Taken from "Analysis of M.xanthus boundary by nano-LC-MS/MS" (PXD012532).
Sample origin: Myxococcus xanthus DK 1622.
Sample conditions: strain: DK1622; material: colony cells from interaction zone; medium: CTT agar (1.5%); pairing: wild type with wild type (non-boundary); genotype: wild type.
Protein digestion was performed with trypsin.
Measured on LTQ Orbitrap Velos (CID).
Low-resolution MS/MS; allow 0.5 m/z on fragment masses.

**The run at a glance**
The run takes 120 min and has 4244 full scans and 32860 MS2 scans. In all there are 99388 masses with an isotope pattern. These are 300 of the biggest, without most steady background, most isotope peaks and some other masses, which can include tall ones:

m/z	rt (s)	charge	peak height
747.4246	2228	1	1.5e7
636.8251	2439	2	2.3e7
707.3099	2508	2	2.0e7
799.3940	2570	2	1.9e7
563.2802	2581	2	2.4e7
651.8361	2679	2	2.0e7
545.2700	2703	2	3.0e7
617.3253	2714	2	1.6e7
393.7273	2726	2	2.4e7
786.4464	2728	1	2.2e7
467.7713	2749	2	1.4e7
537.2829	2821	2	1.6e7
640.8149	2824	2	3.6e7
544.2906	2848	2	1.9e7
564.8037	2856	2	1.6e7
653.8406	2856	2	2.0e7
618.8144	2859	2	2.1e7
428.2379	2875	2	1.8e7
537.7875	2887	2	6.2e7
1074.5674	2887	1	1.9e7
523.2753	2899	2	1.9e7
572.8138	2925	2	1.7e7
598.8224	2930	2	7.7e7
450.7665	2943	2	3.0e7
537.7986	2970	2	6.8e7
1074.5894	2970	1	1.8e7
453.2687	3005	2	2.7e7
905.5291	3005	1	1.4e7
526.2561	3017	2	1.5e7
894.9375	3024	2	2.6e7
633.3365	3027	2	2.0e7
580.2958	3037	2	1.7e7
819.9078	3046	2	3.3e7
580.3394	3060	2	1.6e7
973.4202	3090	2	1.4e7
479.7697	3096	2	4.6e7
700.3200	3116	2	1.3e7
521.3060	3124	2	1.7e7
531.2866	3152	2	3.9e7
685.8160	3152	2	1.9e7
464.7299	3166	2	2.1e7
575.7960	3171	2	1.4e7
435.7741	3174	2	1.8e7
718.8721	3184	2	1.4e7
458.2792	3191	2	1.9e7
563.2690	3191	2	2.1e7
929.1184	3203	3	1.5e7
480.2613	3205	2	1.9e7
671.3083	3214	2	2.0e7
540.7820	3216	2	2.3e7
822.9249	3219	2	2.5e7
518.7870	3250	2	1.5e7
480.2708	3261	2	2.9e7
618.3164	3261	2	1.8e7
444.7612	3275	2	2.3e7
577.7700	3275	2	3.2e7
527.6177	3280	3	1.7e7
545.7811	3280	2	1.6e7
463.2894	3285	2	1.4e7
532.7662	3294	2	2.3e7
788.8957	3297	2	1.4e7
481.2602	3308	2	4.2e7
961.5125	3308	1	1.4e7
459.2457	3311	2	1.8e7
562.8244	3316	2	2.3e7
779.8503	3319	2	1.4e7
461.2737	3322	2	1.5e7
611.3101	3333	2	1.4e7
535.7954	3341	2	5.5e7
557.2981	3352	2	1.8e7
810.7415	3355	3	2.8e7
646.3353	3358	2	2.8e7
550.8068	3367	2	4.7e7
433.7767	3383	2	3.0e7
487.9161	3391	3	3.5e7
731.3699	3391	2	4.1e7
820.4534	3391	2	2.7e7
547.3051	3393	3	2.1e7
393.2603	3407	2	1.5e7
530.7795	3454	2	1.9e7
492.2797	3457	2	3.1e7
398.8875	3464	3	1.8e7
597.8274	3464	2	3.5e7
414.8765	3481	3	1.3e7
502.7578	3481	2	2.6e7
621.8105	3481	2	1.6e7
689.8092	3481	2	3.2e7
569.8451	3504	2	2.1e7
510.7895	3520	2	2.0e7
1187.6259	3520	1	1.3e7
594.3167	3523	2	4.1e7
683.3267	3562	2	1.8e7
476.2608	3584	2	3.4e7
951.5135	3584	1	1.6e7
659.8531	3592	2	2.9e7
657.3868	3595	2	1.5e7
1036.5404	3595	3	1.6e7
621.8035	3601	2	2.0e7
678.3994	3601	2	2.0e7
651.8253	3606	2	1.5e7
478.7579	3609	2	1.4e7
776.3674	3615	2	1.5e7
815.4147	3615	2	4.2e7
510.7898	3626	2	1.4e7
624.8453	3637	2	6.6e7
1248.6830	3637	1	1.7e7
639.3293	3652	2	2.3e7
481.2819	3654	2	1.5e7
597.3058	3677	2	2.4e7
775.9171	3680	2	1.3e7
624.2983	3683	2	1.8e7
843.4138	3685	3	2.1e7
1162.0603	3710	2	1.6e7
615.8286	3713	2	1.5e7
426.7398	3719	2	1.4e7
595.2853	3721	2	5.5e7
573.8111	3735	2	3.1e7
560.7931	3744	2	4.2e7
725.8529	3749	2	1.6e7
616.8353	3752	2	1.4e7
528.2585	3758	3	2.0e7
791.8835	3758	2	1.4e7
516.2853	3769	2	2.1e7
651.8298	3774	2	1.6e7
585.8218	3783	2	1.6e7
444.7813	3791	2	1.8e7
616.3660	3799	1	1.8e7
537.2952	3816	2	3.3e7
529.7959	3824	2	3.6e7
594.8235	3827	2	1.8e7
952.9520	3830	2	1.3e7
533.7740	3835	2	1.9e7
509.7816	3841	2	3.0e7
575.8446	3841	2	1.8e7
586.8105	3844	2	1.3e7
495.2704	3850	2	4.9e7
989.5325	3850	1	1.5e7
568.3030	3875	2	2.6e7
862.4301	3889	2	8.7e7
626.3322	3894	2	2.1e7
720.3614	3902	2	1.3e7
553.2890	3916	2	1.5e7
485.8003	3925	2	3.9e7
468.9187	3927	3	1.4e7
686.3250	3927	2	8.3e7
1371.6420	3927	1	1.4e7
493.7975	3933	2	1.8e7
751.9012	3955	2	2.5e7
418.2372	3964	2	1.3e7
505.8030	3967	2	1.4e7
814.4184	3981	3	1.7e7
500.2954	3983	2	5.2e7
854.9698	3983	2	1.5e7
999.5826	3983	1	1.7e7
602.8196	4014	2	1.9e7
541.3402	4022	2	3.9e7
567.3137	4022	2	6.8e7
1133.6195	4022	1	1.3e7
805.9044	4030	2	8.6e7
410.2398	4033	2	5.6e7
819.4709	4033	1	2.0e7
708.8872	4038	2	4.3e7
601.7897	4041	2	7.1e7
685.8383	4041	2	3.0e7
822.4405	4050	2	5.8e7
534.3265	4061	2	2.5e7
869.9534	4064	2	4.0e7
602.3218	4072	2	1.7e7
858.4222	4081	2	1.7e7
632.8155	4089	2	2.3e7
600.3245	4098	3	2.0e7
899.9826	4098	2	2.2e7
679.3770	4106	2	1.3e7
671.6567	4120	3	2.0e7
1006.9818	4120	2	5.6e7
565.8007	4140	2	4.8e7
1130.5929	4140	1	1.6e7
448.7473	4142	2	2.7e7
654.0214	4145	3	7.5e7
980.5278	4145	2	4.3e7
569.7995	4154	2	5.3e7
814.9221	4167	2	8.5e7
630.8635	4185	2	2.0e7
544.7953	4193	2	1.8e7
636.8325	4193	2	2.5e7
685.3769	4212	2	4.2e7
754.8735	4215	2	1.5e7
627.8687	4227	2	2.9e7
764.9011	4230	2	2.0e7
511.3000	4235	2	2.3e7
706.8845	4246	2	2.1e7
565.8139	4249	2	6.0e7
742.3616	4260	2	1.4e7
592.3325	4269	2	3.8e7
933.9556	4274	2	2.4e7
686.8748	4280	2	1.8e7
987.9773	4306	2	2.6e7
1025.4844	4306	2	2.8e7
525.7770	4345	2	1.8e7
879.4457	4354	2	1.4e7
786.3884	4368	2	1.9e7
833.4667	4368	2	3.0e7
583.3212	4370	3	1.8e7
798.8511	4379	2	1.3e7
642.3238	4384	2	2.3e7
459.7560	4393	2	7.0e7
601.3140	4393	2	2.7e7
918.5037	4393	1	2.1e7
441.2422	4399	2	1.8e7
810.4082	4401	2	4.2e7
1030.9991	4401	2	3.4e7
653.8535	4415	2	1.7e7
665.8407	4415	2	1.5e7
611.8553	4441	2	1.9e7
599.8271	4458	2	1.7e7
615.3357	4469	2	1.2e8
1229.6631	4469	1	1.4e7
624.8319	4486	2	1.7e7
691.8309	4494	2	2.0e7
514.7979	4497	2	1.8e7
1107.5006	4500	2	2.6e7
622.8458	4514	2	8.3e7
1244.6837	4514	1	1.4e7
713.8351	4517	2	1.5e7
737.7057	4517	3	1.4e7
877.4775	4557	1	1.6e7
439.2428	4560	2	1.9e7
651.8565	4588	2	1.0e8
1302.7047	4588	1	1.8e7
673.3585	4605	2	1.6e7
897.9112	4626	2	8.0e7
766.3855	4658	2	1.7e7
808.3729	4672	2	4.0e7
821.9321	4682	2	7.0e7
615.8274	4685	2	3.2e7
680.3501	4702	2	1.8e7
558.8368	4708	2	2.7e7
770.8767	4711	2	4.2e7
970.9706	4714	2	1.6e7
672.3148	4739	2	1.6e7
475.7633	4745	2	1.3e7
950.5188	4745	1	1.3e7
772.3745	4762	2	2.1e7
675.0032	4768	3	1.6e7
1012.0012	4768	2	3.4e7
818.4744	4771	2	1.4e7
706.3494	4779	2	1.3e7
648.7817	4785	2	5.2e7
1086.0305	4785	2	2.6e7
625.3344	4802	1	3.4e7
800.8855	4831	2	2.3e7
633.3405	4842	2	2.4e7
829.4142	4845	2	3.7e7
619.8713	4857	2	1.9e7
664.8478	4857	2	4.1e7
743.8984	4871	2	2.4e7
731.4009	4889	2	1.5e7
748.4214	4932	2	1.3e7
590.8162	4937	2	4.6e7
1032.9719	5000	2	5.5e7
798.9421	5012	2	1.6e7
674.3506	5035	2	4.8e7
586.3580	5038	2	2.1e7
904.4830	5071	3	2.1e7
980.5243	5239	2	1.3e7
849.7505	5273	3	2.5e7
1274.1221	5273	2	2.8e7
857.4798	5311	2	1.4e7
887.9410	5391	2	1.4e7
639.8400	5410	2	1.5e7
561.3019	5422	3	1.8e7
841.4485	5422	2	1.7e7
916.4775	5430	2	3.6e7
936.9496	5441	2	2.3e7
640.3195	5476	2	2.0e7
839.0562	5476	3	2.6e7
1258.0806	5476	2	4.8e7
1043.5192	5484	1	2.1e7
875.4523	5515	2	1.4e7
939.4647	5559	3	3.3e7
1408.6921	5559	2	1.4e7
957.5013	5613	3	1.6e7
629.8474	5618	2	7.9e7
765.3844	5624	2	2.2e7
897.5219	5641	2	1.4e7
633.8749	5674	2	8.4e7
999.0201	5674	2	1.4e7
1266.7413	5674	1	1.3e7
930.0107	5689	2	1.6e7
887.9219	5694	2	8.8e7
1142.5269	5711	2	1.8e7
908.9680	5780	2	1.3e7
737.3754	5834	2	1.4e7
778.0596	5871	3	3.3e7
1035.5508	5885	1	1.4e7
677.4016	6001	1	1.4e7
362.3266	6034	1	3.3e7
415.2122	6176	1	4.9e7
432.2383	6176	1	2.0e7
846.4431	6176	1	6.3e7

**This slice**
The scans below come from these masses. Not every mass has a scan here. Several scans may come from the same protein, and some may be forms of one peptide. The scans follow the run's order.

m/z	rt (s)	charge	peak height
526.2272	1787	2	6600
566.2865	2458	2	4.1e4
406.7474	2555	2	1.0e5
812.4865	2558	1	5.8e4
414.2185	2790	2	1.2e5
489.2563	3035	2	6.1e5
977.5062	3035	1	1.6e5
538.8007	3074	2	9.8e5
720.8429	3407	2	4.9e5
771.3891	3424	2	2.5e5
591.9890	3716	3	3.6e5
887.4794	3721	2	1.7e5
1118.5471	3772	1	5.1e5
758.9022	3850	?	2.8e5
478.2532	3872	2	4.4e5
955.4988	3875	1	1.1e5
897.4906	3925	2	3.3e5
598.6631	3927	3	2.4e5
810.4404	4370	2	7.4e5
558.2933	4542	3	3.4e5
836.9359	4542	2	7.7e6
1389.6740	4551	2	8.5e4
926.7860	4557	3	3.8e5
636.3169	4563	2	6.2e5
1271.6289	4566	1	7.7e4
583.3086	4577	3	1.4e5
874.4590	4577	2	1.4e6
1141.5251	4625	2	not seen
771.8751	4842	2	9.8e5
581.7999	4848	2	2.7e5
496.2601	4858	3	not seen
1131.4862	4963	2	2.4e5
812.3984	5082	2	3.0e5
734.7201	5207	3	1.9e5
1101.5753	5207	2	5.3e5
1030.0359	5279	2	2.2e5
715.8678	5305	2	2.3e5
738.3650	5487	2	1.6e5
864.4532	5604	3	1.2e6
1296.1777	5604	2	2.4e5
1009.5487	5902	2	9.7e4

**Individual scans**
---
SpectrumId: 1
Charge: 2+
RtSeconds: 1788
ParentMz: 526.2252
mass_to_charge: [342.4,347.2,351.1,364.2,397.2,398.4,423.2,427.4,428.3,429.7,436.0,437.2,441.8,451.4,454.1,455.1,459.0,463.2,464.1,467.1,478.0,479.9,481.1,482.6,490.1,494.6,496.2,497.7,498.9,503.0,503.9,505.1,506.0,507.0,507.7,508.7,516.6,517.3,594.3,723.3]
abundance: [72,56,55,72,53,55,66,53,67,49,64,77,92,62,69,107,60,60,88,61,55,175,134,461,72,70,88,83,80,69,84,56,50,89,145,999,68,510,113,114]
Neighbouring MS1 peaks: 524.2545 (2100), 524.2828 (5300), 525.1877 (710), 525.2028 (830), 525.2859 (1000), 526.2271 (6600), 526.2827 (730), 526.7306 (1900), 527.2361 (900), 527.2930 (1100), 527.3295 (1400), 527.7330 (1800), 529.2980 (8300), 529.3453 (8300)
Explained peaks: 347.2 -> y(3)+ | 507.0 -> y(4)+ | 594.3 -> y(5)+ | 723.3 -> y(6)+ | 490.1 -> y(4)-NH3+ | 517.3 -> precursor-H2O++
Interpretation: LGSAESC(+57.02)DGR (prob. 99%)
Source protein: Lipoprotein (MXAN_4743, Q1D368)

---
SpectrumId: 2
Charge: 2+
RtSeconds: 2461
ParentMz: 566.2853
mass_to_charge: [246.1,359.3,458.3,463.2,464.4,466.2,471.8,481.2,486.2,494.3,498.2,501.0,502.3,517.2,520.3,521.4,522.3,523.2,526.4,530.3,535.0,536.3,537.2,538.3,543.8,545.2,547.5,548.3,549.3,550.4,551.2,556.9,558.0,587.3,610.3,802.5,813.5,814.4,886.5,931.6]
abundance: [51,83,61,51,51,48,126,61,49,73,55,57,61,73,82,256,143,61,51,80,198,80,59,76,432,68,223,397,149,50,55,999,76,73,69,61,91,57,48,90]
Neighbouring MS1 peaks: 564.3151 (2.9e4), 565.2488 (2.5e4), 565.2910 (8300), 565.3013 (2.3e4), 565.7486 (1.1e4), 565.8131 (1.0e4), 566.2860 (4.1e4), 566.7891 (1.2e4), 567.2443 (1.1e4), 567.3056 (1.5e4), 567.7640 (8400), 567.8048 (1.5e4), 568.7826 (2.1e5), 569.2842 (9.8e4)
Explained peaks: 246.1 -> y(2)+ | 359.3 -> y(3)+ | 458.3 -> y(4)+ | 587.3 -> y(5)+ | 802.5 -> y(7)+ | 931.6 -> y(8)+ | 466.2 -> y(8)++ | 545.2 -> b(5)+ | 886.5 -> b(8)+ | 517.2 -> a(5)+ | 556.9 -> precursor-H2O++
Interpretation: AEESQEVLAR (prob. 95%)
Source protein: Response regulator (MXAN_7024, Q1CWT6)

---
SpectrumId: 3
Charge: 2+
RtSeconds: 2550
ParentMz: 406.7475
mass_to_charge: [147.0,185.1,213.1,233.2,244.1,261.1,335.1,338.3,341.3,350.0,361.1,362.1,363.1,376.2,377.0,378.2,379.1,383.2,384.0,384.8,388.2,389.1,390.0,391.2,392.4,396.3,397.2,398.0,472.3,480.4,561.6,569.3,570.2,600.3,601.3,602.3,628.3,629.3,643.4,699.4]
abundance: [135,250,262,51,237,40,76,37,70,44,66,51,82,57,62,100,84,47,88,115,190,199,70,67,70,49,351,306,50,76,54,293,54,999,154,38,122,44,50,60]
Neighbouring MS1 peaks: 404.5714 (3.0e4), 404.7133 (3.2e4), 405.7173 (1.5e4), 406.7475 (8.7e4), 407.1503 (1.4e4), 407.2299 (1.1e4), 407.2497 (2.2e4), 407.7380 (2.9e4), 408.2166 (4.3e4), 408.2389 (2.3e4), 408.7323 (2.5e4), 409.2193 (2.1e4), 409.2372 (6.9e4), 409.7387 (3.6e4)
Explained peaks: 147.0 -> y(1)+ | 244.1 -> y(2)+ | 472.3 -> y(4)+ | 600.3 -> y(6)+ | 699.4 -> y(7)+ | 213.1 -> b(2)+ | 569.3 -> b(6)+ | 185.1 -> a(2)+ | 570.2 -> b(6)+ isotope | 601.3 -> y(6)+ isotope
Interpretation: IVGAIDPK (prob. 98%)
Source protein: Peptidase, M16 (Pitrilysin) family (MXAN_3712, Q1D625)

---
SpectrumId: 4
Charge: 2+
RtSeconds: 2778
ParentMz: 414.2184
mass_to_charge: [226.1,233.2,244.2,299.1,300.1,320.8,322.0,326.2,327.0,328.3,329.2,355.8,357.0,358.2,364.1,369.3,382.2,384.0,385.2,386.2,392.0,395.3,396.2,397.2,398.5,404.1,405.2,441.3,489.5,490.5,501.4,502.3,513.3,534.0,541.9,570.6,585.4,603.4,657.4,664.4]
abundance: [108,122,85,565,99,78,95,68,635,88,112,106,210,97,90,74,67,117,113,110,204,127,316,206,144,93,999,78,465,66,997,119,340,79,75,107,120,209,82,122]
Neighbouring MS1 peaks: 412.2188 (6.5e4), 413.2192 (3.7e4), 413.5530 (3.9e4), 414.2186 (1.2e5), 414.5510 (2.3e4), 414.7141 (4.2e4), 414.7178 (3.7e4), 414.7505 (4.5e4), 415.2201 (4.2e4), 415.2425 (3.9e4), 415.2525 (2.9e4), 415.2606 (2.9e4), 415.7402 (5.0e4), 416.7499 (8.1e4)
Explained peaks: 244.2 -> y(2)+ | 357.0 -> y(3)+ | 501.4 -> y(5)+ | 664.4 -> y(6)+ | 327.0 -> b(2)+ | 384.0 -> b(3)+ | 226.1 -> y(2)-H2O+ | 299.1 -> a(2)+ | 405.2 -> precursor-H2O++ | 502.3 -> y(5)+ isotope
Interpretation: YYGSIPK (prob. 65%); else other (prob. 35%)
Source protein: Peptidase, M16 (Pitrilysin) family (MXAN_3712, Q1D625), if the peptide is right

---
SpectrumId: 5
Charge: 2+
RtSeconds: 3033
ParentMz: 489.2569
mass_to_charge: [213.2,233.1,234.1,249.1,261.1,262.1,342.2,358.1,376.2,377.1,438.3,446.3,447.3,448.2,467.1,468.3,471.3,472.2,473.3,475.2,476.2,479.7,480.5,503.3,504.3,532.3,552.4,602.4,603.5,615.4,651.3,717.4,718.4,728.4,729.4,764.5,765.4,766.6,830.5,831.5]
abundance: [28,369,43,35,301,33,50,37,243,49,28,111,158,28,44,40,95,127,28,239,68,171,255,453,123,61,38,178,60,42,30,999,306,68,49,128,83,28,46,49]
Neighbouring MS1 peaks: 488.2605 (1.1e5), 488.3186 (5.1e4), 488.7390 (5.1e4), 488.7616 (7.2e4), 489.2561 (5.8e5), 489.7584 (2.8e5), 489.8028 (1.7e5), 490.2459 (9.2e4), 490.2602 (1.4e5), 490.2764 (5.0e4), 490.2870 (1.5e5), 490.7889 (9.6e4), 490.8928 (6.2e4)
Explained peaks: 446.3 -> y(5)+ | 503.3 -> y(6)+ | 602.4 -> y(7)+ | 717.4 -> y(8)+ | 830.5 -> y(9)+ | 376.2 -> b(3)+ | 475.2 -> b(4)+ | 532.3 -> b(5)+ | 831.5 -> b(9)+ | 358.1 -> b(3)-H2O+ | 233.1 -> a(2)+ | 447.3 -> a(4)+ | 261.1 -> y(2)+ or b(2)+ | 480.5 -> precursor-H2O++ | 377.1 -> b(3)+ isotope | 476.2 -> b(4)+ isotope | 504.3 -> y(6)+ isotope | 603.5 -> y(7)+ isotope | 718.4 -> y(8)+ isotope
Interpretation: FLDVGGGANK (prob. 99%)
Source protein: Succinate--CoA ligase [ADP-forming] subunit beta (sucC, Q1D6I9)

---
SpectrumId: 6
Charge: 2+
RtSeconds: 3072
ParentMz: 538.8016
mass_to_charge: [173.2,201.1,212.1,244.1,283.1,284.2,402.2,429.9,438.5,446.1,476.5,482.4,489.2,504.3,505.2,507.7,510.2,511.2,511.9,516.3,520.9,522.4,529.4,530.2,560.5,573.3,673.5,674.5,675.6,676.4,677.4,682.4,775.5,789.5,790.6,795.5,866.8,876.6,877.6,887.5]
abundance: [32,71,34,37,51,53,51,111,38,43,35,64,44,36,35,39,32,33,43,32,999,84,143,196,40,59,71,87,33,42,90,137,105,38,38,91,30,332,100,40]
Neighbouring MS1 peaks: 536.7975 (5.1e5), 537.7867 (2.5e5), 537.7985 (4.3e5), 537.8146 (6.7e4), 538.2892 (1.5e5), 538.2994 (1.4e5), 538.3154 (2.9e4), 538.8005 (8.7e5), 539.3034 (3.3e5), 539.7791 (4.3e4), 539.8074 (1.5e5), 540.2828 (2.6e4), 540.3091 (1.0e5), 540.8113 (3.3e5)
Explained peaks: 573.3 -> y(5)+ | 775.5 -> y(7)+ | 876.6 -> y(8)+ | 201.1 -> b(2)+ | 504.3 -> b(5)+ | 676.4 -> b(7)+ | 789.5 -> b(8)+ | 429.9 -> y(8)-H2O++ | 284.2 -> b(3)-H2O+ | 173.2 -> a(2)+ | 877.6 -> y(8)+ isotope
Interpretation: VTTSDTALLR (prob. 99%)
Source protein: Outer membrane protein beta-barrel domain-containing protein (MXAN_4976, Q1D2J1)

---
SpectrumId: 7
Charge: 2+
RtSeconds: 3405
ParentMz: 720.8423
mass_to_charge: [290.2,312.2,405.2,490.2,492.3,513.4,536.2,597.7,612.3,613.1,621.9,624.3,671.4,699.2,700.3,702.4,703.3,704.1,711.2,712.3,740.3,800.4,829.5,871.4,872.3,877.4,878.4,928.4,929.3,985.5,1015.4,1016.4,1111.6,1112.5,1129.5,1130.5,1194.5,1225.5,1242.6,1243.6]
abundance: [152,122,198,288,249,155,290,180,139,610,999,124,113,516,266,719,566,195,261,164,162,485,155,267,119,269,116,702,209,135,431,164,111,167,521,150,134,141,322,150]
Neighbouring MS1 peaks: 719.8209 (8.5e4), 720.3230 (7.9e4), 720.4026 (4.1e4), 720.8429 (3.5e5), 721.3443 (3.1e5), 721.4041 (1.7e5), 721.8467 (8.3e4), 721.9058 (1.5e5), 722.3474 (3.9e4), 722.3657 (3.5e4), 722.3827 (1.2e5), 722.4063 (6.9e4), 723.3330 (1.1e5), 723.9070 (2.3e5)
Explained peaks: 290.2 -> y(2)+ | 405.2 -> y(3)+ | 536.2 -> y(4)+ | 699.2 -> y(5)+ | 800.4 -> y(6)+ | 871.4 -> y(7)+ | 928.4 -> y(8)+ | 1015.4 -> y(9)+ | 1129.5 -> y(10)+ | 1242.6 -> y(11)+ | 621.9 -> y(11)++ | 671.4 -> y(12)++ | 312.2 -> b(3)+ | 513.4 -> b(5)+ | 1111.6 -> y(10)-H2O+ | 1112.5 -> y(10)-NH3+ | 1225.5 -> y(11)-NH3+ | 624.3 -> b(7)-NH3+ | 700.3 -> y(5)+ isotope | 872.3 -> y(7)+ isotope | 929.3 -> y(8)+ isotope | 1016.4 -> y(9)+ isotope | 1130.5 -> y(10)+ isotope | 1243.6 -> y(11)+ isotope
Interpretation: VVLNSGATYMDDR (prob. 99%)
Source protein: Outer membrane protein beta-barrel domain-containing protein (MXAN_4976, Q1D2J1)

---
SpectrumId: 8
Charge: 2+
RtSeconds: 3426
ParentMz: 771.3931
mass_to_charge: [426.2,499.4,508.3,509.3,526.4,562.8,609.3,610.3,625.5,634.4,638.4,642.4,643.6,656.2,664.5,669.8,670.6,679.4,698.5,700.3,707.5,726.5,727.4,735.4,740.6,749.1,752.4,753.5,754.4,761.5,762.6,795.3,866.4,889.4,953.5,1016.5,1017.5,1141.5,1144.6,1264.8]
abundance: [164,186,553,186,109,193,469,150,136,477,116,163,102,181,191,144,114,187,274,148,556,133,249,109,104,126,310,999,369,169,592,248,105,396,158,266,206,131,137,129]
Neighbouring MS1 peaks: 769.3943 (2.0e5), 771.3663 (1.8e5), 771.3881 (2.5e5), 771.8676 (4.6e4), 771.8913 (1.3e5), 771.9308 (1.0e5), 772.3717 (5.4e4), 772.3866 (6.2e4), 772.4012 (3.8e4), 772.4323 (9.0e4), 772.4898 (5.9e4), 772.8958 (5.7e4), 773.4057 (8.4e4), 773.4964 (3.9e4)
Explained peaks: 1016.5 -> y(10)+ | 1144.6 -> y(11)+ | 679.4 -> y(14)++ | 526.4 -> b(6)+ | 698.5 -> b(8)+ | 866.4 -> b(10)+ | 508.3 -> b(6)-H2O+ | 752.4 -> b(9)-NH3+ | 762.6 -> precursor-H2O++ | 1017.5 -> y(10)+ isotope
Interpretation: LAAAAQGDAPVDMVGR (prob. 55%); else other (prob. 45%)
Source protein: Lipoprotein (MXAN_6978, Q1CWY1), if the peptide is right

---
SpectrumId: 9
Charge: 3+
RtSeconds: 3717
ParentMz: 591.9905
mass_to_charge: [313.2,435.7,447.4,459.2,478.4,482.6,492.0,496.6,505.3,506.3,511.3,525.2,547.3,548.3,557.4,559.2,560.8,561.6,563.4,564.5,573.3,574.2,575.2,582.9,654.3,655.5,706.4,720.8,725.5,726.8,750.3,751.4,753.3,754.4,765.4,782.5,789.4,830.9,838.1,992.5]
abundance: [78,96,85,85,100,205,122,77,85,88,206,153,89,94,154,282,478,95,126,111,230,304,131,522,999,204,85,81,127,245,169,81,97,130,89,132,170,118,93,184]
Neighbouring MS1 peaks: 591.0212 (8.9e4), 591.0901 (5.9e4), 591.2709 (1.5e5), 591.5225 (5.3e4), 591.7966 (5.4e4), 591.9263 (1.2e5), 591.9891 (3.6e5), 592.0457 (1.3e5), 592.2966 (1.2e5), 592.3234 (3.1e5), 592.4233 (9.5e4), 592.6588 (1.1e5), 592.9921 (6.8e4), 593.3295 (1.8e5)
Explained peaks: 557.4 -> y(5)+ | 654.3 -> y(6)+ | 782.5 -> y(7)+ | 525.2 -> y(10)++ | 789.4 -> y(14)++ | 838.1 -> y(15)++ | 459.2 -> b(4)+ | 725.5 -> b(6)+ | 992.5 -> b(9)+ | 496.6 -> b(9)++ | 560.8 -> b(10)++ | 313.2 -> y(3)-H2O+ | 765.4 -> y(7)-NH3+ | 655.5 -> y(6)+ isotope
Interpretation: VPVYHEPGIQPPELAK (prob. 90%)
Source protein: Signal recognition particle protein (ffh, Q1D2W0)

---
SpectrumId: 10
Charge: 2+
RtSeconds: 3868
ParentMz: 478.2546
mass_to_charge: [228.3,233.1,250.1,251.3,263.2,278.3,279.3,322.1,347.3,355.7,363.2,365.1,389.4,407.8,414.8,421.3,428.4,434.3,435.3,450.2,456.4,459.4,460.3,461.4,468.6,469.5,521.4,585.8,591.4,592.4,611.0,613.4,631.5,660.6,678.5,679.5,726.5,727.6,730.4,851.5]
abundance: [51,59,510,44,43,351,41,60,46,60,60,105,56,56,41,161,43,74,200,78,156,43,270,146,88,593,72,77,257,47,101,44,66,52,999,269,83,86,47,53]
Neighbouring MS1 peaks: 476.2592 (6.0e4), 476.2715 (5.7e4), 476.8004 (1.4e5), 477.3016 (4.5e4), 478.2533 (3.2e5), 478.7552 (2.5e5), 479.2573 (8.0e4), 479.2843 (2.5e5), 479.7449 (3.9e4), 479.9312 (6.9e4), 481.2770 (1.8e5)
Explained peaks: 322.1 -> y(2)+ | 435.3 -> y(3)+ | 591.4 -> y(5)+ | 678.5 -> y(6)+ | 421.3 -> y(7)++ | 278.3 -> b(2)+ | 365.1 -> b(3)+ | 521.4 -> b(5)+ | 347.3 -> b(3)-H2O+ | 250.1 -> a(2)+ | 469.5 -> precursor-H2O++ | 592.4 -> y(5)+ isotope | 679.5 -> y(6)+ isotope
Interpretation: NYSGVLFR (prob. 99%)
Source protein: Outer membrane protein beta-barrel domain-containing protein (MXAN_4976, Q1D2J1)

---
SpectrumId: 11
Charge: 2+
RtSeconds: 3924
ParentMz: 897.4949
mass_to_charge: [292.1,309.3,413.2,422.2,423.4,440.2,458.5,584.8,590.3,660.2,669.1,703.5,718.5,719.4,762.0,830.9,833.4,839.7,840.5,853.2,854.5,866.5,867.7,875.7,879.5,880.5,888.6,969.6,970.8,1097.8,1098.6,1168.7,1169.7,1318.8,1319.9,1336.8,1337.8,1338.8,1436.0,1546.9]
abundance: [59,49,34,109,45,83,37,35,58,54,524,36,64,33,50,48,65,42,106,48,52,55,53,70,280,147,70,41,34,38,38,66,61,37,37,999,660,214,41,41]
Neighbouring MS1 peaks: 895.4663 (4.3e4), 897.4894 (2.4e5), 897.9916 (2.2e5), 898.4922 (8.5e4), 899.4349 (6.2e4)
Explained peaks: 590.3 -> y(5)+ | 703.5 -> y(6)+ | 840.5 -> y(7)+ | 969.6 -> y(8)+ | 1097.8 -> y(9)+ | 1168.7 -> y(10)+ | 584.8 -> y(10)++ | 1336.8 -> y(12)+ | 669.1 -> y(12)++ | 1436.0 -> y(13)+ | 718.5 -> y(13)++ | 762.0 -> y(14)++ | 458.5 -> b(5)+ | 1546.9 -> b(15)+ | 1318.8 -> y(12)-H2O+ | 440.2 -> b(5)-H2O+ | 888.6 -> precursor-H2O++ | 1169.7 -> y(10)+ isotope | 1319.9 -> y(12)-H2O+ isotope | 1337.8 -> y(12)+ isotope
Interpretation: GTLSVPAAQEHLTQLTK (prob. 99%)
Source protein: Glutamine--fructose-6-phosphate aminotransferase [isomerizing] (glmS, A0AAE6FX39)

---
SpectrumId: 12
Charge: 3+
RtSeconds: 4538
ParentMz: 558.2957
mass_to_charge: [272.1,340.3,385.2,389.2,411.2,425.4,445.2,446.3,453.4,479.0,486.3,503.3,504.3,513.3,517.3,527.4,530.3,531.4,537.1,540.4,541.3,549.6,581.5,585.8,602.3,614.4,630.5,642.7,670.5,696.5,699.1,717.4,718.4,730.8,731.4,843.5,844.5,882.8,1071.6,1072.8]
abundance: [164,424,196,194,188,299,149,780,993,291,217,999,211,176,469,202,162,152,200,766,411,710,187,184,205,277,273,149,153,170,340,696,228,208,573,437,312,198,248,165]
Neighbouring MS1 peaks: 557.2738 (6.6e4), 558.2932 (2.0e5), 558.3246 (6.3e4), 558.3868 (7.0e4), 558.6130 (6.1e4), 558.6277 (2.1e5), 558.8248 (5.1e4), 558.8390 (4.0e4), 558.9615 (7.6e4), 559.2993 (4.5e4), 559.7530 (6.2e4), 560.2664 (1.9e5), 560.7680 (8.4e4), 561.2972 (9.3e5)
Compared with scan 5, this peptide measures about 695.37 Da heavier. Recurring here: scan 5's y(5)+, y(6)+, y(7)+ and y(8)+. Shifted by that mass: that scan's b(3)+ to 1071.6 (b(11)+ here).
Explained peaks: 389.2 -> y(4)+ | 446.3 -> y(5)+ | 503.3 -> y(6)+ | 602.3 -> y(7)+ | 717.4 -> y(8)+ | 630.5 -> y(13)++ | 730.8 -> y(16)++ | 696.5 -> b(8)+ | 843.5 -> b(9)+ | 479.0 -> b(10)++ | 1071.6 -> b(11)+ | 585.8 -> b(12)++ | 614.4 -> b(13)++ | 486.3 -> y(6)-NH3+ | 527.4 -> b(11)-H2O++ | 504.3 -> y(6)+ isotope | 718.4 -> y(8)+ isotope | 1072.8 -> b(11)+ isotope
Interpretation: LVGGSPANFLDVGGGANK (prob. 99%)
Source protein: Succinate--CoA ligase [ADP-forming] subunit beta (sucC, Q1D6I9)

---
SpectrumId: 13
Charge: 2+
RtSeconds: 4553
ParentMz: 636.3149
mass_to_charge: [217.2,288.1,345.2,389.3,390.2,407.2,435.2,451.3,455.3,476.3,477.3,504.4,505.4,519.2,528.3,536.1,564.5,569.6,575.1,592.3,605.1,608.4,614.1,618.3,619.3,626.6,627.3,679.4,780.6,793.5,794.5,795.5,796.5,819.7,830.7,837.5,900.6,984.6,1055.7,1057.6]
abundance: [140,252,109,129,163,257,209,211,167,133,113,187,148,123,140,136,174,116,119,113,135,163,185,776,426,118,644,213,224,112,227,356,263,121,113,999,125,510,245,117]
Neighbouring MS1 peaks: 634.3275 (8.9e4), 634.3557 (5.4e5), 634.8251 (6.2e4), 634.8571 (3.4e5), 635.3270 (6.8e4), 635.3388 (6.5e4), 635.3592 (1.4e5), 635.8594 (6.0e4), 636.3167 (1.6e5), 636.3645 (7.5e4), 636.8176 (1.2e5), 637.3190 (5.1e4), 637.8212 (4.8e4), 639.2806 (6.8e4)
Explained peaks: 451.3 -> y(3)+ | 564.5 -> y(4)+ | 679.4 -> y(5)+ | 780.6 -> y(6)+ | 837.5 -> y(7)+ | 984.6 -> y(8)+ | 1055.7 -> y(9)+ | 528.3 -> y(9)++ | 217.2 -> b(2)+ | 435.2 -> b(4)+ | 407.2 -> a(4)+ | 288.1 -> b(3)+ or y(2)+ | 627.3 -> precursor-H2O++
Interpretation: TDAFGTDLYLR (prob. 99%)
Source protein: Zinc-regulated TonB-dependent outer membrane receptor (MXAN_2952, Q1D861)

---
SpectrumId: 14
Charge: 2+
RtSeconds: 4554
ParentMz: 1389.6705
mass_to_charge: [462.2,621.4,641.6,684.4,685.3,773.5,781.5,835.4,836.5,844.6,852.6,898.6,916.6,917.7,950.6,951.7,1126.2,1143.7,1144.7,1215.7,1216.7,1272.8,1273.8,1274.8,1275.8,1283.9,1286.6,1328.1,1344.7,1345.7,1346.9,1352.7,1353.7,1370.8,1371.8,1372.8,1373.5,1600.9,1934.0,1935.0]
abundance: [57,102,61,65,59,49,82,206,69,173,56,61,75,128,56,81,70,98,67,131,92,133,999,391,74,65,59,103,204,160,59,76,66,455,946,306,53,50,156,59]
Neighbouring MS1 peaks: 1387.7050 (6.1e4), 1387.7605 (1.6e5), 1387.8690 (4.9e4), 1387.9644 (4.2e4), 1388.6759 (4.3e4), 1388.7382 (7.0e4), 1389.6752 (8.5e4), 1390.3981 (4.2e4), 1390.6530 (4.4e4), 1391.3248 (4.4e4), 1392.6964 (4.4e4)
Explained peaks: 462.2 -> y(4)+ | 773.5 -> y(7)+ | 844.6 -> y(8)+ | 1215.7 -> y(12)+ | 1286.6 -> y(13)+ | 1216.7 -> y(12)+ isotope
Interpretation: LHFEPAGNDAQGLAAAAQGDAPVDMVGR (prob. 60%); else LHFEPAGNNAQGLAAAAQGDAPVDMVGR as its M+1 isotope (prob. 30%)
Different peptides fit this precursor.
Source protein: Lipoprotein (MXAN_6978, Q1CWY1) (or a close relative), if the peptide is right

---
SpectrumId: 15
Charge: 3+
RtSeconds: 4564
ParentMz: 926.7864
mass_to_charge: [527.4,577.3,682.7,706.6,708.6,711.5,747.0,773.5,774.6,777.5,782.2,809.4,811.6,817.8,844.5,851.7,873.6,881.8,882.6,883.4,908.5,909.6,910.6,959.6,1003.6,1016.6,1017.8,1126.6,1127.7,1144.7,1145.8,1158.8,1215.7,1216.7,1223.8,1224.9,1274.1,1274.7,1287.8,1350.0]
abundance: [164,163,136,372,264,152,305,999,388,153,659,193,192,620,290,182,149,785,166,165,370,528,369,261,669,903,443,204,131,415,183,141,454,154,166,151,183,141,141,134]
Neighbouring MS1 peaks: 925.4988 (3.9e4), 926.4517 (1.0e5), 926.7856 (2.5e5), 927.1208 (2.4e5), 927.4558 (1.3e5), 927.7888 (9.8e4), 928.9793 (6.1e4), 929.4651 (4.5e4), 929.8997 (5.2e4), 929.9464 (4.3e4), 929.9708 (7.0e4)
Explained peaks: 577.3 -> y(5)+ | 773.5 -> y(7)+ | 844.5 -> y(8)+ | 959.6 -> y(9)+ | 1016.6 -> y(10)+ | 1144.7 -> y(11)+ | 1215.7 -> y(12)+ | 527.4 -> b(4)+ | 711.5 -> b(14)++ | 747.0 -> b(15)++ | 817.8 -> b(17)++ | 1003.6 -> b(21)++ | 1274.1 -> b(26)++ | 1126.6 -> y(24)++ or y(11)-H2O+ | 774.6 -> y(7)+ isotope | 1017.8 -> y(10)+ isotope | 1145.8 -> y(11)+ isotope | 1216.7 -> y(12)+ isotope
Interpretation: LHFEPAGNDAQGLAAAAQGDAPVDMVGR (prob. 90%)
Source protein: Lipoprotein (MXAN_6978, Q1CWY1) (or a close relative)

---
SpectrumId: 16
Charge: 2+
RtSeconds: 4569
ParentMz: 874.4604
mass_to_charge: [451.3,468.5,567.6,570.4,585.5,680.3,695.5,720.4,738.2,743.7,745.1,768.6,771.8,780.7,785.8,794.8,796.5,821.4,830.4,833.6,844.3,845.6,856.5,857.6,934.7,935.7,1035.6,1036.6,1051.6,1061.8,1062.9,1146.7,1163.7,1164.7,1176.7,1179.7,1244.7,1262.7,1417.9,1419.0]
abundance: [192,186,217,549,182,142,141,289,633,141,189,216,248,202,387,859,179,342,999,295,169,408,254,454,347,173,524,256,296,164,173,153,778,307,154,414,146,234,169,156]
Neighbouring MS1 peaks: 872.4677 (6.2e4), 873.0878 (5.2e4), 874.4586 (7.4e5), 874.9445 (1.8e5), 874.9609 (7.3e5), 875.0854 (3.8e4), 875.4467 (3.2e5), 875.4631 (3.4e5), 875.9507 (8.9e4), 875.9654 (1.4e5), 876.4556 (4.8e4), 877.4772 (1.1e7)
Explained peaks: 720.4 -> y(7)+ | 833.6 -> y(8)+ | 934.7 -> y(9)+ | 1035.6 -> y(10)+ | 1163.7 -> y(11)+ | 1262.7 -> y(12)+ | 585.5 -> b(6)+ | 1244.7 -> b(12)+ | 1146.7 -> y(11)-NH3+ | 567.6 -> b(6)-H2O+ | 695.5 -> b(7)-H2O+ | 796.5 -> b(8)-H2O+ | 935.7 -> y(9)+ isotope | 1036.6 -> y(10)+ isotope | 1164.7 -> y(11)+ isotope
Interpretation: SVGELVQTTITDTAGQK (prob. 90%)
Source protein: Signal recognition particle protein (ffh, Q1D2W0)

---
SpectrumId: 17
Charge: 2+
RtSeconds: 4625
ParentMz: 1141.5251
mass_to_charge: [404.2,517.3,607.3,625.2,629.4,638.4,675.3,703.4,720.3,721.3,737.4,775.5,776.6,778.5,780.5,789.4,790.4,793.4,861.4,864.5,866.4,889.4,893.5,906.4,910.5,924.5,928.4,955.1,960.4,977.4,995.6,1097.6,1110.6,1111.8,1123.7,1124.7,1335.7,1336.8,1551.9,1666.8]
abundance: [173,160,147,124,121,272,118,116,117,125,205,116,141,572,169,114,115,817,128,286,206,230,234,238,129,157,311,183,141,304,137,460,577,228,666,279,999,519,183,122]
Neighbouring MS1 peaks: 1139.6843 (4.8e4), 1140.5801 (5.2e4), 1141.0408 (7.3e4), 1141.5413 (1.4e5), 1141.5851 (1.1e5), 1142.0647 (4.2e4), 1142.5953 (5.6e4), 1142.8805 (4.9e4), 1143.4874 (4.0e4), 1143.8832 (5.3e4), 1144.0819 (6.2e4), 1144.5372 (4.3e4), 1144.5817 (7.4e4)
Explained peaks: 404.2 -> y(3)+ | 638.4 -> y(5)+ | 737.4 -> y(6)+ | 866.4 -> y(7)+ | 1110.6 -> y(9)+ | 1335.7 -> y(11)+ | 1551.9 -> y(13)+ | 776.6 -> y(13)++ | 1666.8 -> y(14)+ | 977.4 -> y(17)++ | 995.6 -> y(8)-H2O+ | 928.4 -> b(10)-H2O+ | 789.4 -> a(9)+ | 1111.8 -> y(9)+ isotope | 1336.8 -> y(11)+ isotope
Interpretation: GTLGTGQDSEPQPFEVSFQTR as its M+1 isotope (prob. 50%); else GTLGTGQ(+0.98)DSEPQPFEVSFQTR (prob. 35%); else other (prob. 15%)
Source protein: Lipoprotein (MXAN_6978, Q1CWY1)

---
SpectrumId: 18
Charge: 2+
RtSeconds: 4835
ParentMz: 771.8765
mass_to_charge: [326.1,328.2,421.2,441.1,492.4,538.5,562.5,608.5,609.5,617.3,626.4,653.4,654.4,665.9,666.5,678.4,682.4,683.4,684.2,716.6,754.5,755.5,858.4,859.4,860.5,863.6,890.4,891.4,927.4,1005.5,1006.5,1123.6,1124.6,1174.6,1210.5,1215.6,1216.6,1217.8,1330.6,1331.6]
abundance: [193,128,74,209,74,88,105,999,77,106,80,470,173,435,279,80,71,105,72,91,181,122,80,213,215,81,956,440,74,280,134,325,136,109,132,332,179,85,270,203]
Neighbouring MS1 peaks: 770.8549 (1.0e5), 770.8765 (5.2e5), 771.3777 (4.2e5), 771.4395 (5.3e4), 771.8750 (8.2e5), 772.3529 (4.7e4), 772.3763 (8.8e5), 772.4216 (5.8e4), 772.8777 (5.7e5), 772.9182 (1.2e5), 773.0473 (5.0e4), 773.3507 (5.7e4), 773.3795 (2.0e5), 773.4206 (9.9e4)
Explained peaks: 492.4 -> y(4)+ | 678.4 -> y(5)+ | 890.4 -> y(7)+ | 1005.5 -> y(8)+ | 1215.6 -> y(10)+ | 608.5 -> y(10)++ | 1330.6 -> y(11)+ | 665.9 -> y(11)++ | 328.2 -> b(3)+ | 538.5 -> b(5)+ | 653.4 -> b(6)+ | 654.4 -> b(6)+ isotope | 891.4 -> y(7)+ isotope | 1006.5 -> y(8)+ isotope | 1216.6 -> y(10)+ isotope | 1331.6 -> y(11)+ isotope
Interpretation: VIDPLDPDWTESR (prob. 99%)
Source protein: Zinc-regulated TonB-dependent outer membrane receptor (MXAN_2952, Q1D861)

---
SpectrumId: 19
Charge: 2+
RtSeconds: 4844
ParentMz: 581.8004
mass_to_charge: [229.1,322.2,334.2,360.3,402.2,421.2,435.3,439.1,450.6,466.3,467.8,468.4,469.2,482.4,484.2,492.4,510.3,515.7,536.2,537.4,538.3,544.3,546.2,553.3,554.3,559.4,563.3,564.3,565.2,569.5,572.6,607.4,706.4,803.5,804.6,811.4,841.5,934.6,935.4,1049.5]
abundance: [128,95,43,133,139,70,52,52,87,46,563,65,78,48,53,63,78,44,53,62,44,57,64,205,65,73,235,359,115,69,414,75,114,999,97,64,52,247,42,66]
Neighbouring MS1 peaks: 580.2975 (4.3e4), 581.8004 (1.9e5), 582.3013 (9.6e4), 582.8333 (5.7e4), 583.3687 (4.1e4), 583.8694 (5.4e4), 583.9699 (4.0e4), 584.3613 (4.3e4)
Explained peaks: 322.2 -> y(2)+ | 421.2 -> y(3)+ | 492.4 -> y(4)+ | 607.4 -> y(5)+ | 706.4 -> y(6)+ | 803.5 -> y(7)+ | 402.2 -> y(7)++ | 934.6 -> y(8)+ | 467.8 -> y(8)++ | 1049.5 -> y(9)+ | 229.1 -> b(2)+ | 360.3 -> b(3)+ | 841.5 -> b(8)+ | 439.1 -> b(4)-H2O+ | 572.6 -> precursor-H2O++ | 804.6 -> y(7)+ isotope | 935.4 -> y(8)+ isotope
Interpretation: IDMPVDAVFR (prob. 99%)
Source protein: Response regulator (MXAN_0462, Q1DF41)

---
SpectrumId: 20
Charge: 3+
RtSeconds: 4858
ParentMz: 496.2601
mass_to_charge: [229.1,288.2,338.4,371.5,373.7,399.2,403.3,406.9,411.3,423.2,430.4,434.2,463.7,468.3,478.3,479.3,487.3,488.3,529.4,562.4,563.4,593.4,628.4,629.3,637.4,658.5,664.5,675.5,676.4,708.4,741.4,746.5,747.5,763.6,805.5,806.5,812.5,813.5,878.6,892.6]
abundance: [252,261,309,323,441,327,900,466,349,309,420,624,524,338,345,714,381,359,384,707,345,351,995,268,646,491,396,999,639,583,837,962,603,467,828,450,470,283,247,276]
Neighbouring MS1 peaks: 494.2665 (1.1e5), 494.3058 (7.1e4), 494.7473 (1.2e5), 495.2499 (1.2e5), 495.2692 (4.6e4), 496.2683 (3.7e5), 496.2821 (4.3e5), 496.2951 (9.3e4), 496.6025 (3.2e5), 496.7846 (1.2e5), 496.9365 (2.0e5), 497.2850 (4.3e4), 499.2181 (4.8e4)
Explained peaks: 288.2 -> y(2)+ | 529.4 -> y(5)+ | 746.5 -> y(7)+ | 373.7 -> y(7)++ | 430.4 -> y(8)++ | 229.1 -> b(2)+ | 628.4 -> b(6)+ | 741.4 -> b(7)+ | 371.5 -> b(7)++ | 629.3 -> b(6)+ isotope | 747.5 -> y(7)+ isotope
Interpretation: LDAAQELGC(+57.02)LGALR (prob. 90%)
Source protein: Polyketide synthase type I (MXAN_4298, Q1D4F0)

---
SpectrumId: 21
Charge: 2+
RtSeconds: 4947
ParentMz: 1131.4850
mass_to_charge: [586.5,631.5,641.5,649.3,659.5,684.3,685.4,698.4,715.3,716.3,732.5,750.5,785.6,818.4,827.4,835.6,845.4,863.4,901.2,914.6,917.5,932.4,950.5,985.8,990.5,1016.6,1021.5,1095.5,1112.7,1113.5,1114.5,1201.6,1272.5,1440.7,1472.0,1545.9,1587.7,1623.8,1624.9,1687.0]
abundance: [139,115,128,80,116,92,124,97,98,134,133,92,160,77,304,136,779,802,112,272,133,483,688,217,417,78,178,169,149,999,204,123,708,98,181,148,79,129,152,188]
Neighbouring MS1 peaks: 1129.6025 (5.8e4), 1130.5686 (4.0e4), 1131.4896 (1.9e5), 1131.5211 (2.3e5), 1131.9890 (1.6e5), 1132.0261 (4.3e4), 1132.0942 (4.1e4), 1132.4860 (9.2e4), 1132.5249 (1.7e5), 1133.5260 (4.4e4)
Explained peaks: no ion series assigned
Interpretation: not identified

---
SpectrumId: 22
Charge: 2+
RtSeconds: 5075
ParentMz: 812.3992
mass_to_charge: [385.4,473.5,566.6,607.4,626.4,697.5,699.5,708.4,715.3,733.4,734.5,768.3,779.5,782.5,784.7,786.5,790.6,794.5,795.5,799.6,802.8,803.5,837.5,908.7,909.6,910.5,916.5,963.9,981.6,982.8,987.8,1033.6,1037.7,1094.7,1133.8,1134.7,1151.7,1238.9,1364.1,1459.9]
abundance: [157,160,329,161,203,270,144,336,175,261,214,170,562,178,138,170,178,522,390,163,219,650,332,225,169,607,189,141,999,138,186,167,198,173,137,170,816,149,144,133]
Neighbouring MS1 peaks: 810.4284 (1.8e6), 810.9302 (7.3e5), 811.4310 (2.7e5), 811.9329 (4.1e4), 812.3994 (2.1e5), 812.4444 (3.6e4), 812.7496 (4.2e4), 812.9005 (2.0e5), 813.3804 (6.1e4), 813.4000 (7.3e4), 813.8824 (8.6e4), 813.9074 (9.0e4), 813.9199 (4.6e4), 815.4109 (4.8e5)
Explained peaks: 607.4 -> y(5)+ | 708.4 -> y(6)+ | 779.5 -> y(7)+ | 910.5 -> y(8)+ | 981.6 -> y(9)+ | 1094.7 -> y(10)+ | 1151.7 -> y(11)+ | 473.5 -> b(5)+ | 916.5 -> b(10)+ | 1134.7 -> y(11)-NH3+ | 626.4 -> b(7)-NH3+ | 803.5 -> precursor-H2O++
Interpretation: MVNGAGLAMATMDTIK (prob. 99%)
Source protein: Succinate--CoA ligase [ADP-forming] subunit beta (sucC, Q1D6I9)

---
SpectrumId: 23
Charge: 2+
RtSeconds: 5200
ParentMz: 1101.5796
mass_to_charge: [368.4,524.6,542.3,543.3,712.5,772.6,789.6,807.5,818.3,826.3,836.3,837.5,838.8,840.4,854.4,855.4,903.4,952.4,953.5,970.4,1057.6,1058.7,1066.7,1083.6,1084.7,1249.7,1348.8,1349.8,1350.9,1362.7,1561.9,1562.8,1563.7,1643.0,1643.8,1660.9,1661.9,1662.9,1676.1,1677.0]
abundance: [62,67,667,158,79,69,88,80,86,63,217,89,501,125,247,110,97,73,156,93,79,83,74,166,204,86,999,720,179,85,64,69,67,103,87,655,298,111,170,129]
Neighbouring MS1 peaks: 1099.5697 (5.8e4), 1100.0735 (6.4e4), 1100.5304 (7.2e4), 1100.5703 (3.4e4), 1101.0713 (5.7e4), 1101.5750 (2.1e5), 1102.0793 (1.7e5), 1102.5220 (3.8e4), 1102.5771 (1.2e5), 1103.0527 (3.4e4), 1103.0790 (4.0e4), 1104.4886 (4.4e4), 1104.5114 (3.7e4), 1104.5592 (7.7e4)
Explained peaks: 542.3 -> y(6)+ | 712.5 -> y(8)+ | 840.4 -> y(9)+ | 953.5 -> y(10)+ | 1066.7 -> y(11)+ | 1348.8 -> y(14)+ | 1676.1 -> y(17)+ | 838.8 -> y(17)++ | 903.4 -> y(18)++ | 854.4 -> b(7)+ | 1249.7 -> b(11)+ | 1362.7 -> b(12)+ | 1660.9 -> b(15)+ | 836.3 -> b(7)-H2O+ | 826.3 -> a(7)+ | 543.3 -> y(6)+ isotope | 837.5 -> b(7)-H2O+ isotope | 855.4 -> b(7)+ isotope | 1349.8 -> y(14)+ isotope | 1661.9 -> b(15)+ isotope | 1677.0 -> y(17)+ isotope
Interpretation: SYFEPTEPGQLIQAVPGAGLK (prob. 99%)
Source protein: Luciferase-like monooxygenase (MXAN_5094, Q1D275)

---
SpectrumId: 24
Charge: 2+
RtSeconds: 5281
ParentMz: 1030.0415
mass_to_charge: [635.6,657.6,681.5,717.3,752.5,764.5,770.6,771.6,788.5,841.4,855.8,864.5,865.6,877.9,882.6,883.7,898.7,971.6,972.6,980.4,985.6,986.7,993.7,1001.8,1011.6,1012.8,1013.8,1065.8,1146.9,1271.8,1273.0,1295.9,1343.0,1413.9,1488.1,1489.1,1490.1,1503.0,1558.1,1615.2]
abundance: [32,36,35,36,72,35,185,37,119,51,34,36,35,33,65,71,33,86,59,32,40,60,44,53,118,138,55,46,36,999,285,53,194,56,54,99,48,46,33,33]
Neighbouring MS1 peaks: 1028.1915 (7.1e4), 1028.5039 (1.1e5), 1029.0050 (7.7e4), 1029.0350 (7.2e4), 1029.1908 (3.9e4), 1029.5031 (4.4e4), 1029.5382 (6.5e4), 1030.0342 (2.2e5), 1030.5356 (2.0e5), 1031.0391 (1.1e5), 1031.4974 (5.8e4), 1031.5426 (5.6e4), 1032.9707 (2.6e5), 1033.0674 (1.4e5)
Explained peaks: 635.6 -> y(5)+ | 764.5 -> y(6)+ | 1271.8 -> y(11)+ | 1343.0 -> y(12)+ | 1413.9 -> y(13)+ | 864.5 -> y(17)++ | 986.7 -> y(19)++ | 717.3 -> b(8)+ | 788.5 -> b(9)+ | 1295.9 -> b(14)+ | 770.6 -> b(9)-H2O+ or y(15)-H2O++ | 1273.0 -> y(11)+ isotope
Interpretation: SMLIGGSAAPPSLIEGFQQR (prob. 99%)
Source protein: Medium-chain fatty acid--CoA ligase (alkK, Q1CYM5)

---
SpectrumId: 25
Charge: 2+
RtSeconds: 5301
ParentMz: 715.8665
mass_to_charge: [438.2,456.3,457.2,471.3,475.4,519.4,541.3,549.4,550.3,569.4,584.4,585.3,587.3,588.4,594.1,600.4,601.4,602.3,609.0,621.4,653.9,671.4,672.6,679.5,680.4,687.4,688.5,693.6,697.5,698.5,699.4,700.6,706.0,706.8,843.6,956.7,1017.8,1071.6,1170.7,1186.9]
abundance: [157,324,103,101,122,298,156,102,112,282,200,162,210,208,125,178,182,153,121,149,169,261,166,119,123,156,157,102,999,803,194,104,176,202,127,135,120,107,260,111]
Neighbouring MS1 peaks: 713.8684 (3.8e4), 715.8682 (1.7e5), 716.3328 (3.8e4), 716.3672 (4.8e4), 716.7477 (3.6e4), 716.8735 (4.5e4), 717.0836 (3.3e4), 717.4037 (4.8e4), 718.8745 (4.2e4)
Relative to scan 12, the neutral mass is about 242.15 Da lighter. Shared peaks include that scan's b(9)+ and b(11)+. Shifted by that mass: scan 12's y(8)+ to 475.4 (y(6)+ here).
Explained peaks: 475.4 -> y(6)+ | 1017.8 -> y(11)+ | 843.6 -> b(9)+ | 956.7 -> b(10)+ | 1071.6 -> b(11)+ | 1170.7 -> b(12)+ | 679.5 -> b(8)-NH3+ | 706.8 -> precursor-H2O++
Interpretation: LVGGSPANFLDVGGGA (prob. 90%)
Source protein: Succinate--CoA ligase [ADP-forming] subunit beta (sucC, Q1D6I9)

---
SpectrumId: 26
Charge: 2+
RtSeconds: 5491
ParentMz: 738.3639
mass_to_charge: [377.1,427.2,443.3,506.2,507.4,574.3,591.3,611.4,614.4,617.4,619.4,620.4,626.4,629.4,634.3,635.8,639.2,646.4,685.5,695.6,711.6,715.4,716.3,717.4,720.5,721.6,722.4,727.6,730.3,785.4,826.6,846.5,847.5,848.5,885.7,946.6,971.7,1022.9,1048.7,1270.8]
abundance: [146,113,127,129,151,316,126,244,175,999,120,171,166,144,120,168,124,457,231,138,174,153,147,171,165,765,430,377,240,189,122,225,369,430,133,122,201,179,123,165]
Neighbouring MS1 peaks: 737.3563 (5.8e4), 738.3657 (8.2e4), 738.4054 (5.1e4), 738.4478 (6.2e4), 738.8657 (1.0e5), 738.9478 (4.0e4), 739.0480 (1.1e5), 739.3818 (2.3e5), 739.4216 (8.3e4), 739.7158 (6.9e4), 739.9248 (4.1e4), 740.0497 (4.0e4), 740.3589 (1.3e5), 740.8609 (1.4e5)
Explained peaks: 377.1 -> y(3)+ | 506.2 -> y(4)+ | 619.4 -> y(5)+ | 847.5 -> y(7)+ | 946.6 -> y(8)+ | 629.4 -> b(6)+ | 611.4 -> b(6)-H2O+
Interpretation: DALETVLDLESDR (prob. 85%); else other (prob. 15%)
Source protein: Peptidase, M16 (Pitrilysin) family (MXAN_3712, Q1D625)

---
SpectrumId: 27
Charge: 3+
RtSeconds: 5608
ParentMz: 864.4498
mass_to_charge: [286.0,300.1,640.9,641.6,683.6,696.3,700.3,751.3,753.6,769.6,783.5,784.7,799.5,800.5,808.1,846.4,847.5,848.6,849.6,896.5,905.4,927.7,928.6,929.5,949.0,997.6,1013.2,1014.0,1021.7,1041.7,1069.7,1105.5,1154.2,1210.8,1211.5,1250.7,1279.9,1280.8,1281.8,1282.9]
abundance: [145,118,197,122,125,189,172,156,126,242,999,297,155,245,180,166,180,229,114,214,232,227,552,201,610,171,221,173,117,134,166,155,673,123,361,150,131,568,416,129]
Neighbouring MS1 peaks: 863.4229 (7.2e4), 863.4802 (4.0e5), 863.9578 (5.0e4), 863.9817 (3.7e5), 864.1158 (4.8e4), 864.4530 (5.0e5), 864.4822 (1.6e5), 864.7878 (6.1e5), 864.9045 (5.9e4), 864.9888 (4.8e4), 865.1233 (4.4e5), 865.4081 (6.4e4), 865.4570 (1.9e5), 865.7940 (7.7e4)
Explained peaks: 783.5 -> y(7)+ | 997.6 -> y(9)+ | 1013.2 -> y(18)++ | 1069.7 -> y(19)++ | 1105.5 -> y(20)++ | 769.6 -> y(21)+++ | 1211.5 -> y(22)++ | 808.1 -> y(22)+++ | 286.0 -> b(3)+ | 696.3 -> b(7)+ | 753.6 -> b(14)-H2O++ | 848.6 -> y(15)++ or b(16)++ | 896.5 -> b(9)+ or y(8)+ | 905.4 -> y(16)++ or b(17)++ | 784.7 -> y(7)+ isotope
Interpretation: VADPALESLFDVHEATLPNGLQVR (prob. 90%)
Source protein: Peptidase, M16 (Pitrilysin) family (MXAN_3712, Q1D625)

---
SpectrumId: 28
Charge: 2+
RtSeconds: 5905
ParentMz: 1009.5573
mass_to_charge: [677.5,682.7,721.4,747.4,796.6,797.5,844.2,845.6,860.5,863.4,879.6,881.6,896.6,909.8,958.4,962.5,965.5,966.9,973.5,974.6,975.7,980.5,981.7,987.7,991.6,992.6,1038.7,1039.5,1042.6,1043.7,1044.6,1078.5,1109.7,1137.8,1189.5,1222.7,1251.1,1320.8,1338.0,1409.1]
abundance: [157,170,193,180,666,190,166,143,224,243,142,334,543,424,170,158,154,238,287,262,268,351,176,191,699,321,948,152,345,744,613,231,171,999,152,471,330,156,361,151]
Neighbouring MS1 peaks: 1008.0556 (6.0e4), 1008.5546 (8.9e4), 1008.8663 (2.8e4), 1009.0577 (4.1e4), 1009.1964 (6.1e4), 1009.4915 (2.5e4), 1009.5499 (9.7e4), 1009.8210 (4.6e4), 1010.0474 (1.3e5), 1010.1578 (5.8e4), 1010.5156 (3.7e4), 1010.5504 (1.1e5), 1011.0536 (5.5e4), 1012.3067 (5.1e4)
Explained peaks: 682.7 -> y(6)+ | 796.6 -> y(7)+ | 909.8 -> y(8)+ | 1038.7 -> y(9)+ | 1137.8 -> y(10)+ | 1251.1 -> y(11)+ | 1338.0 -> y(12)+ | 881.6 -> b(8)+ | 980.5 -> b(9)+ | 1222.7 -> b(11)+ | 863.4 -> b(8)-H2O+ | 962.5 -> b(9)-H2O+ | 797.5 -> y(7)+ isotope
Interpretation: FMDTDASLVEINPLVILK (prob. 90%)
Source protein: Succinate--CoA ligase [ADP-forming] subunit beta (sucC, Q1D6I9)

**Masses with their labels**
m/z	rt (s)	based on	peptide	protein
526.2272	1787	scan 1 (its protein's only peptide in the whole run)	LGSAESC(+57.02)DGR	Lipoprotein (Q1D368) (rests on one peptide)
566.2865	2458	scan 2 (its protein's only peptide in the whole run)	AEESQEVLAR	Response regulator (Q1CWT6) (rests on one peptide)
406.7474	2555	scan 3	IVGAIDPK	Peptidase, M16 (Pitrilysin) family (Q1D625)
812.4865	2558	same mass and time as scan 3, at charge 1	IVGAIDPK	Peptidase, M16 (Pitrilysin) family (Q1D625)
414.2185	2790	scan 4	YYGSIPK (uncertain)	Peptidase, M16 (Pitrilysin) family (Q1D625), if the peptide is right
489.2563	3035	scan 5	FLDVGGGANK	sucC
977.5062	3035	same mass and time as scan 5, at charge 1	FLDVGGGANK	sucC
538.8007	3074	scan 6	VTTSDTALLR	Outer membrane protein beta-barrel domain-containing protein (Q1D2J1)
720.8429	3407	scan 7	VVLNSGATYMDDR	Outer membrane protein beta-barrel domain-containing protein (Q1D2J1)
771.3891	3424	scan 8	LAAAAQGDAPVDMVGR (uncertain)	Lipoprotein (Q1CWY1), if the peptide is right
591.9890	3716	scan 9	VPVYHEPGIQPPELAK	ffh
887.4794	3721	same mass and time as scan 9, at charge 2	VPVYHEPGIQPPELAK	ffh
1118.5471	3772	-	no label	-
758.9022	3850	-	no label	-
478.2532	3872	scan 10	NYSGVLFR	Outer membrane protein beta-barrel domain-containing protein (Q1D2J1)
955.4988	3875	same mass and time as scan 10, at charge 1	NYSGVLFR	Outer membrane protein beta-barrel domain-containing protein (Q1D2J1)
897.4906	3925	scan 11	GTLSVPAAQEHLTQLTK	glmS
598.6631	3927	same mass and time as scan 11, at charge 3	GTLSVPAAQEHLTQLTK	glmS
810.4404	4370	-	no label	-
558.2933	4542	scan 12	LVGGSPANFLDVGGGANK	sucC
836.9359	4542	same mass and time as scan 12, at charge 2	LVGGSPANFLDVGGGANK	sucC
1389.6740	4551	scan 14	LHFEPAGNDAQGLAAAAQGDAPVDMVGR (uncertain)	Lipoprotein (Q1CWY1) (or a close relative), if the peptide is right
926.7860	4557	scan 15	LHFEPAGNDAQGLAAAAQGDAPVDMVGR	Lipoprotein (Q1CWY1) (or a close relative)
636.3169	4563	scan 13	TDAFGTDLYLR	Zinc-regulated TonB-dependent outer membrane receptor (Q1D861)
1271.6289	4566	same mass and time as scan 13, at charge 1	TDAFGTDLYLR	Zinc-regulated TonB-dependent outer membrane receptor (Q1D861)
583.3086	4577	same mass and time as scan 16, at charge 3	SVGELVQTTITDTAGQK	ffh
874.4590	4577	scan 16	SVGELVQTTITDTAGQK	ffh
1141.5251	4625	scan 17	GTLGTGQDSEPQPFEVSFQTR as its M+1 isotope (modification uncertain)	Lipoprotein (Q1CWY1)
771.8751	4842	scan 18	VIDPLDPDWTESR	Zinc-regulated TonB-dependent outer membrane receptor (Q1D861)
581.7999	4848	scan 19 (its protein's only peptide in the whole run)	IDMPVDAVFR	Response regulator (Q1DF41) (rests on one peptide)
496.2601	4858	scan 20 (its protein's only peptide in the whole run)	LDAAQELGC(+57.02)LGALR	Polyketide synthase type I (Q1D4F0) (rests on one peptide)
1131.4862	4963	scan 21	no label	-
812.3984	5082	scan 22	MVNGAGLAMATMDTIK	sucC
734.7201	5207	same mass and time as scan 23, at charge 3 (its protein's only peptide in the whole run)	SYFEPTEPGQLIQAVPGAGLK	Luciferase-like monooxygenase (Q1D275) (rests on one peptide)
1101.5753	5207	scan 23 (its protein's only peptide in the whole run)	SYFEPTEPGQLIQAVPGAGLK	Luciferase-like monooxygenase (Q1D275) (rests on one peptide)
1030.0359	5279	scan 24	SMLIGGSAAPPSLIEGFQQR	alkK
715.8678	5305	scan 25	LVGGSPANFLDVGGGA	sucC
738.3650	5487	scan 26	DALETVLDLESDR	Peptidase, M16 (Pitrilysin) family (Q1D625)
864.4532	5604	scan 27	VADPALESLFDVHEATLPNGLQVR	Peptidase, M16 (Pitrilysin) family (Q1D625)
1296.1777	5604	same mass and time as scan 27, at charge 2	VADPALESLFDVHEATLPNGLQVR	Peptidase, M16 (Pitrilysin) family (Q1D625)
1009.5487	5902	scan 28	FMDTDASLVEINPLVILK	sucC

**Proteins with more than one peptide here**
- Scans 3, 26 and 27: 3 peptides of Peptidase, M16 (Pitrilysin) family (MXAN_3712, Q1D625). These scans cover residues 13-36, 115-127 and 211-218 of its 437 residues. Scan 4 may belong here too.
- Scans 5, 12, 22, 25 and 28: 5 peptides of Succinate--CoA ligase [ADP-forming] subunit beta (sucC, Q1D6I9). These scans cover residues 188-205 and 262-295 of its 386 residues.
- Scans 6, 7 and 10: 3 peptides of Outer membrane protein beta-barrel domain-containing protein (MXAN_4976, Q1D2J1). These scans cover residues 37-46 and 130-150 of its 240 residues.
- Scans 9 and 16: 2 peptides of Signal recognition particle protein (ffh, Q1D2W0). These scans cover residues 59-75 and 167-182 of its 548 residues.
- Scans 13 and 18: 2 peptides of Zinc-regulated TonB-dependent outer membrane receptor (MXAN_2952, Q1D861). These scans cover residues 226-236 and 304-316 of its 368 residues.
- Scans 15 and 17: 2 peptides of Lipoprotein (MXAN_6978, Q1CWY1). These scans cover residues 141-168 and 174-194 of its 255 residues. 1 of the peptides could also come from a close relative. Scans 8 and 14 may belong here too.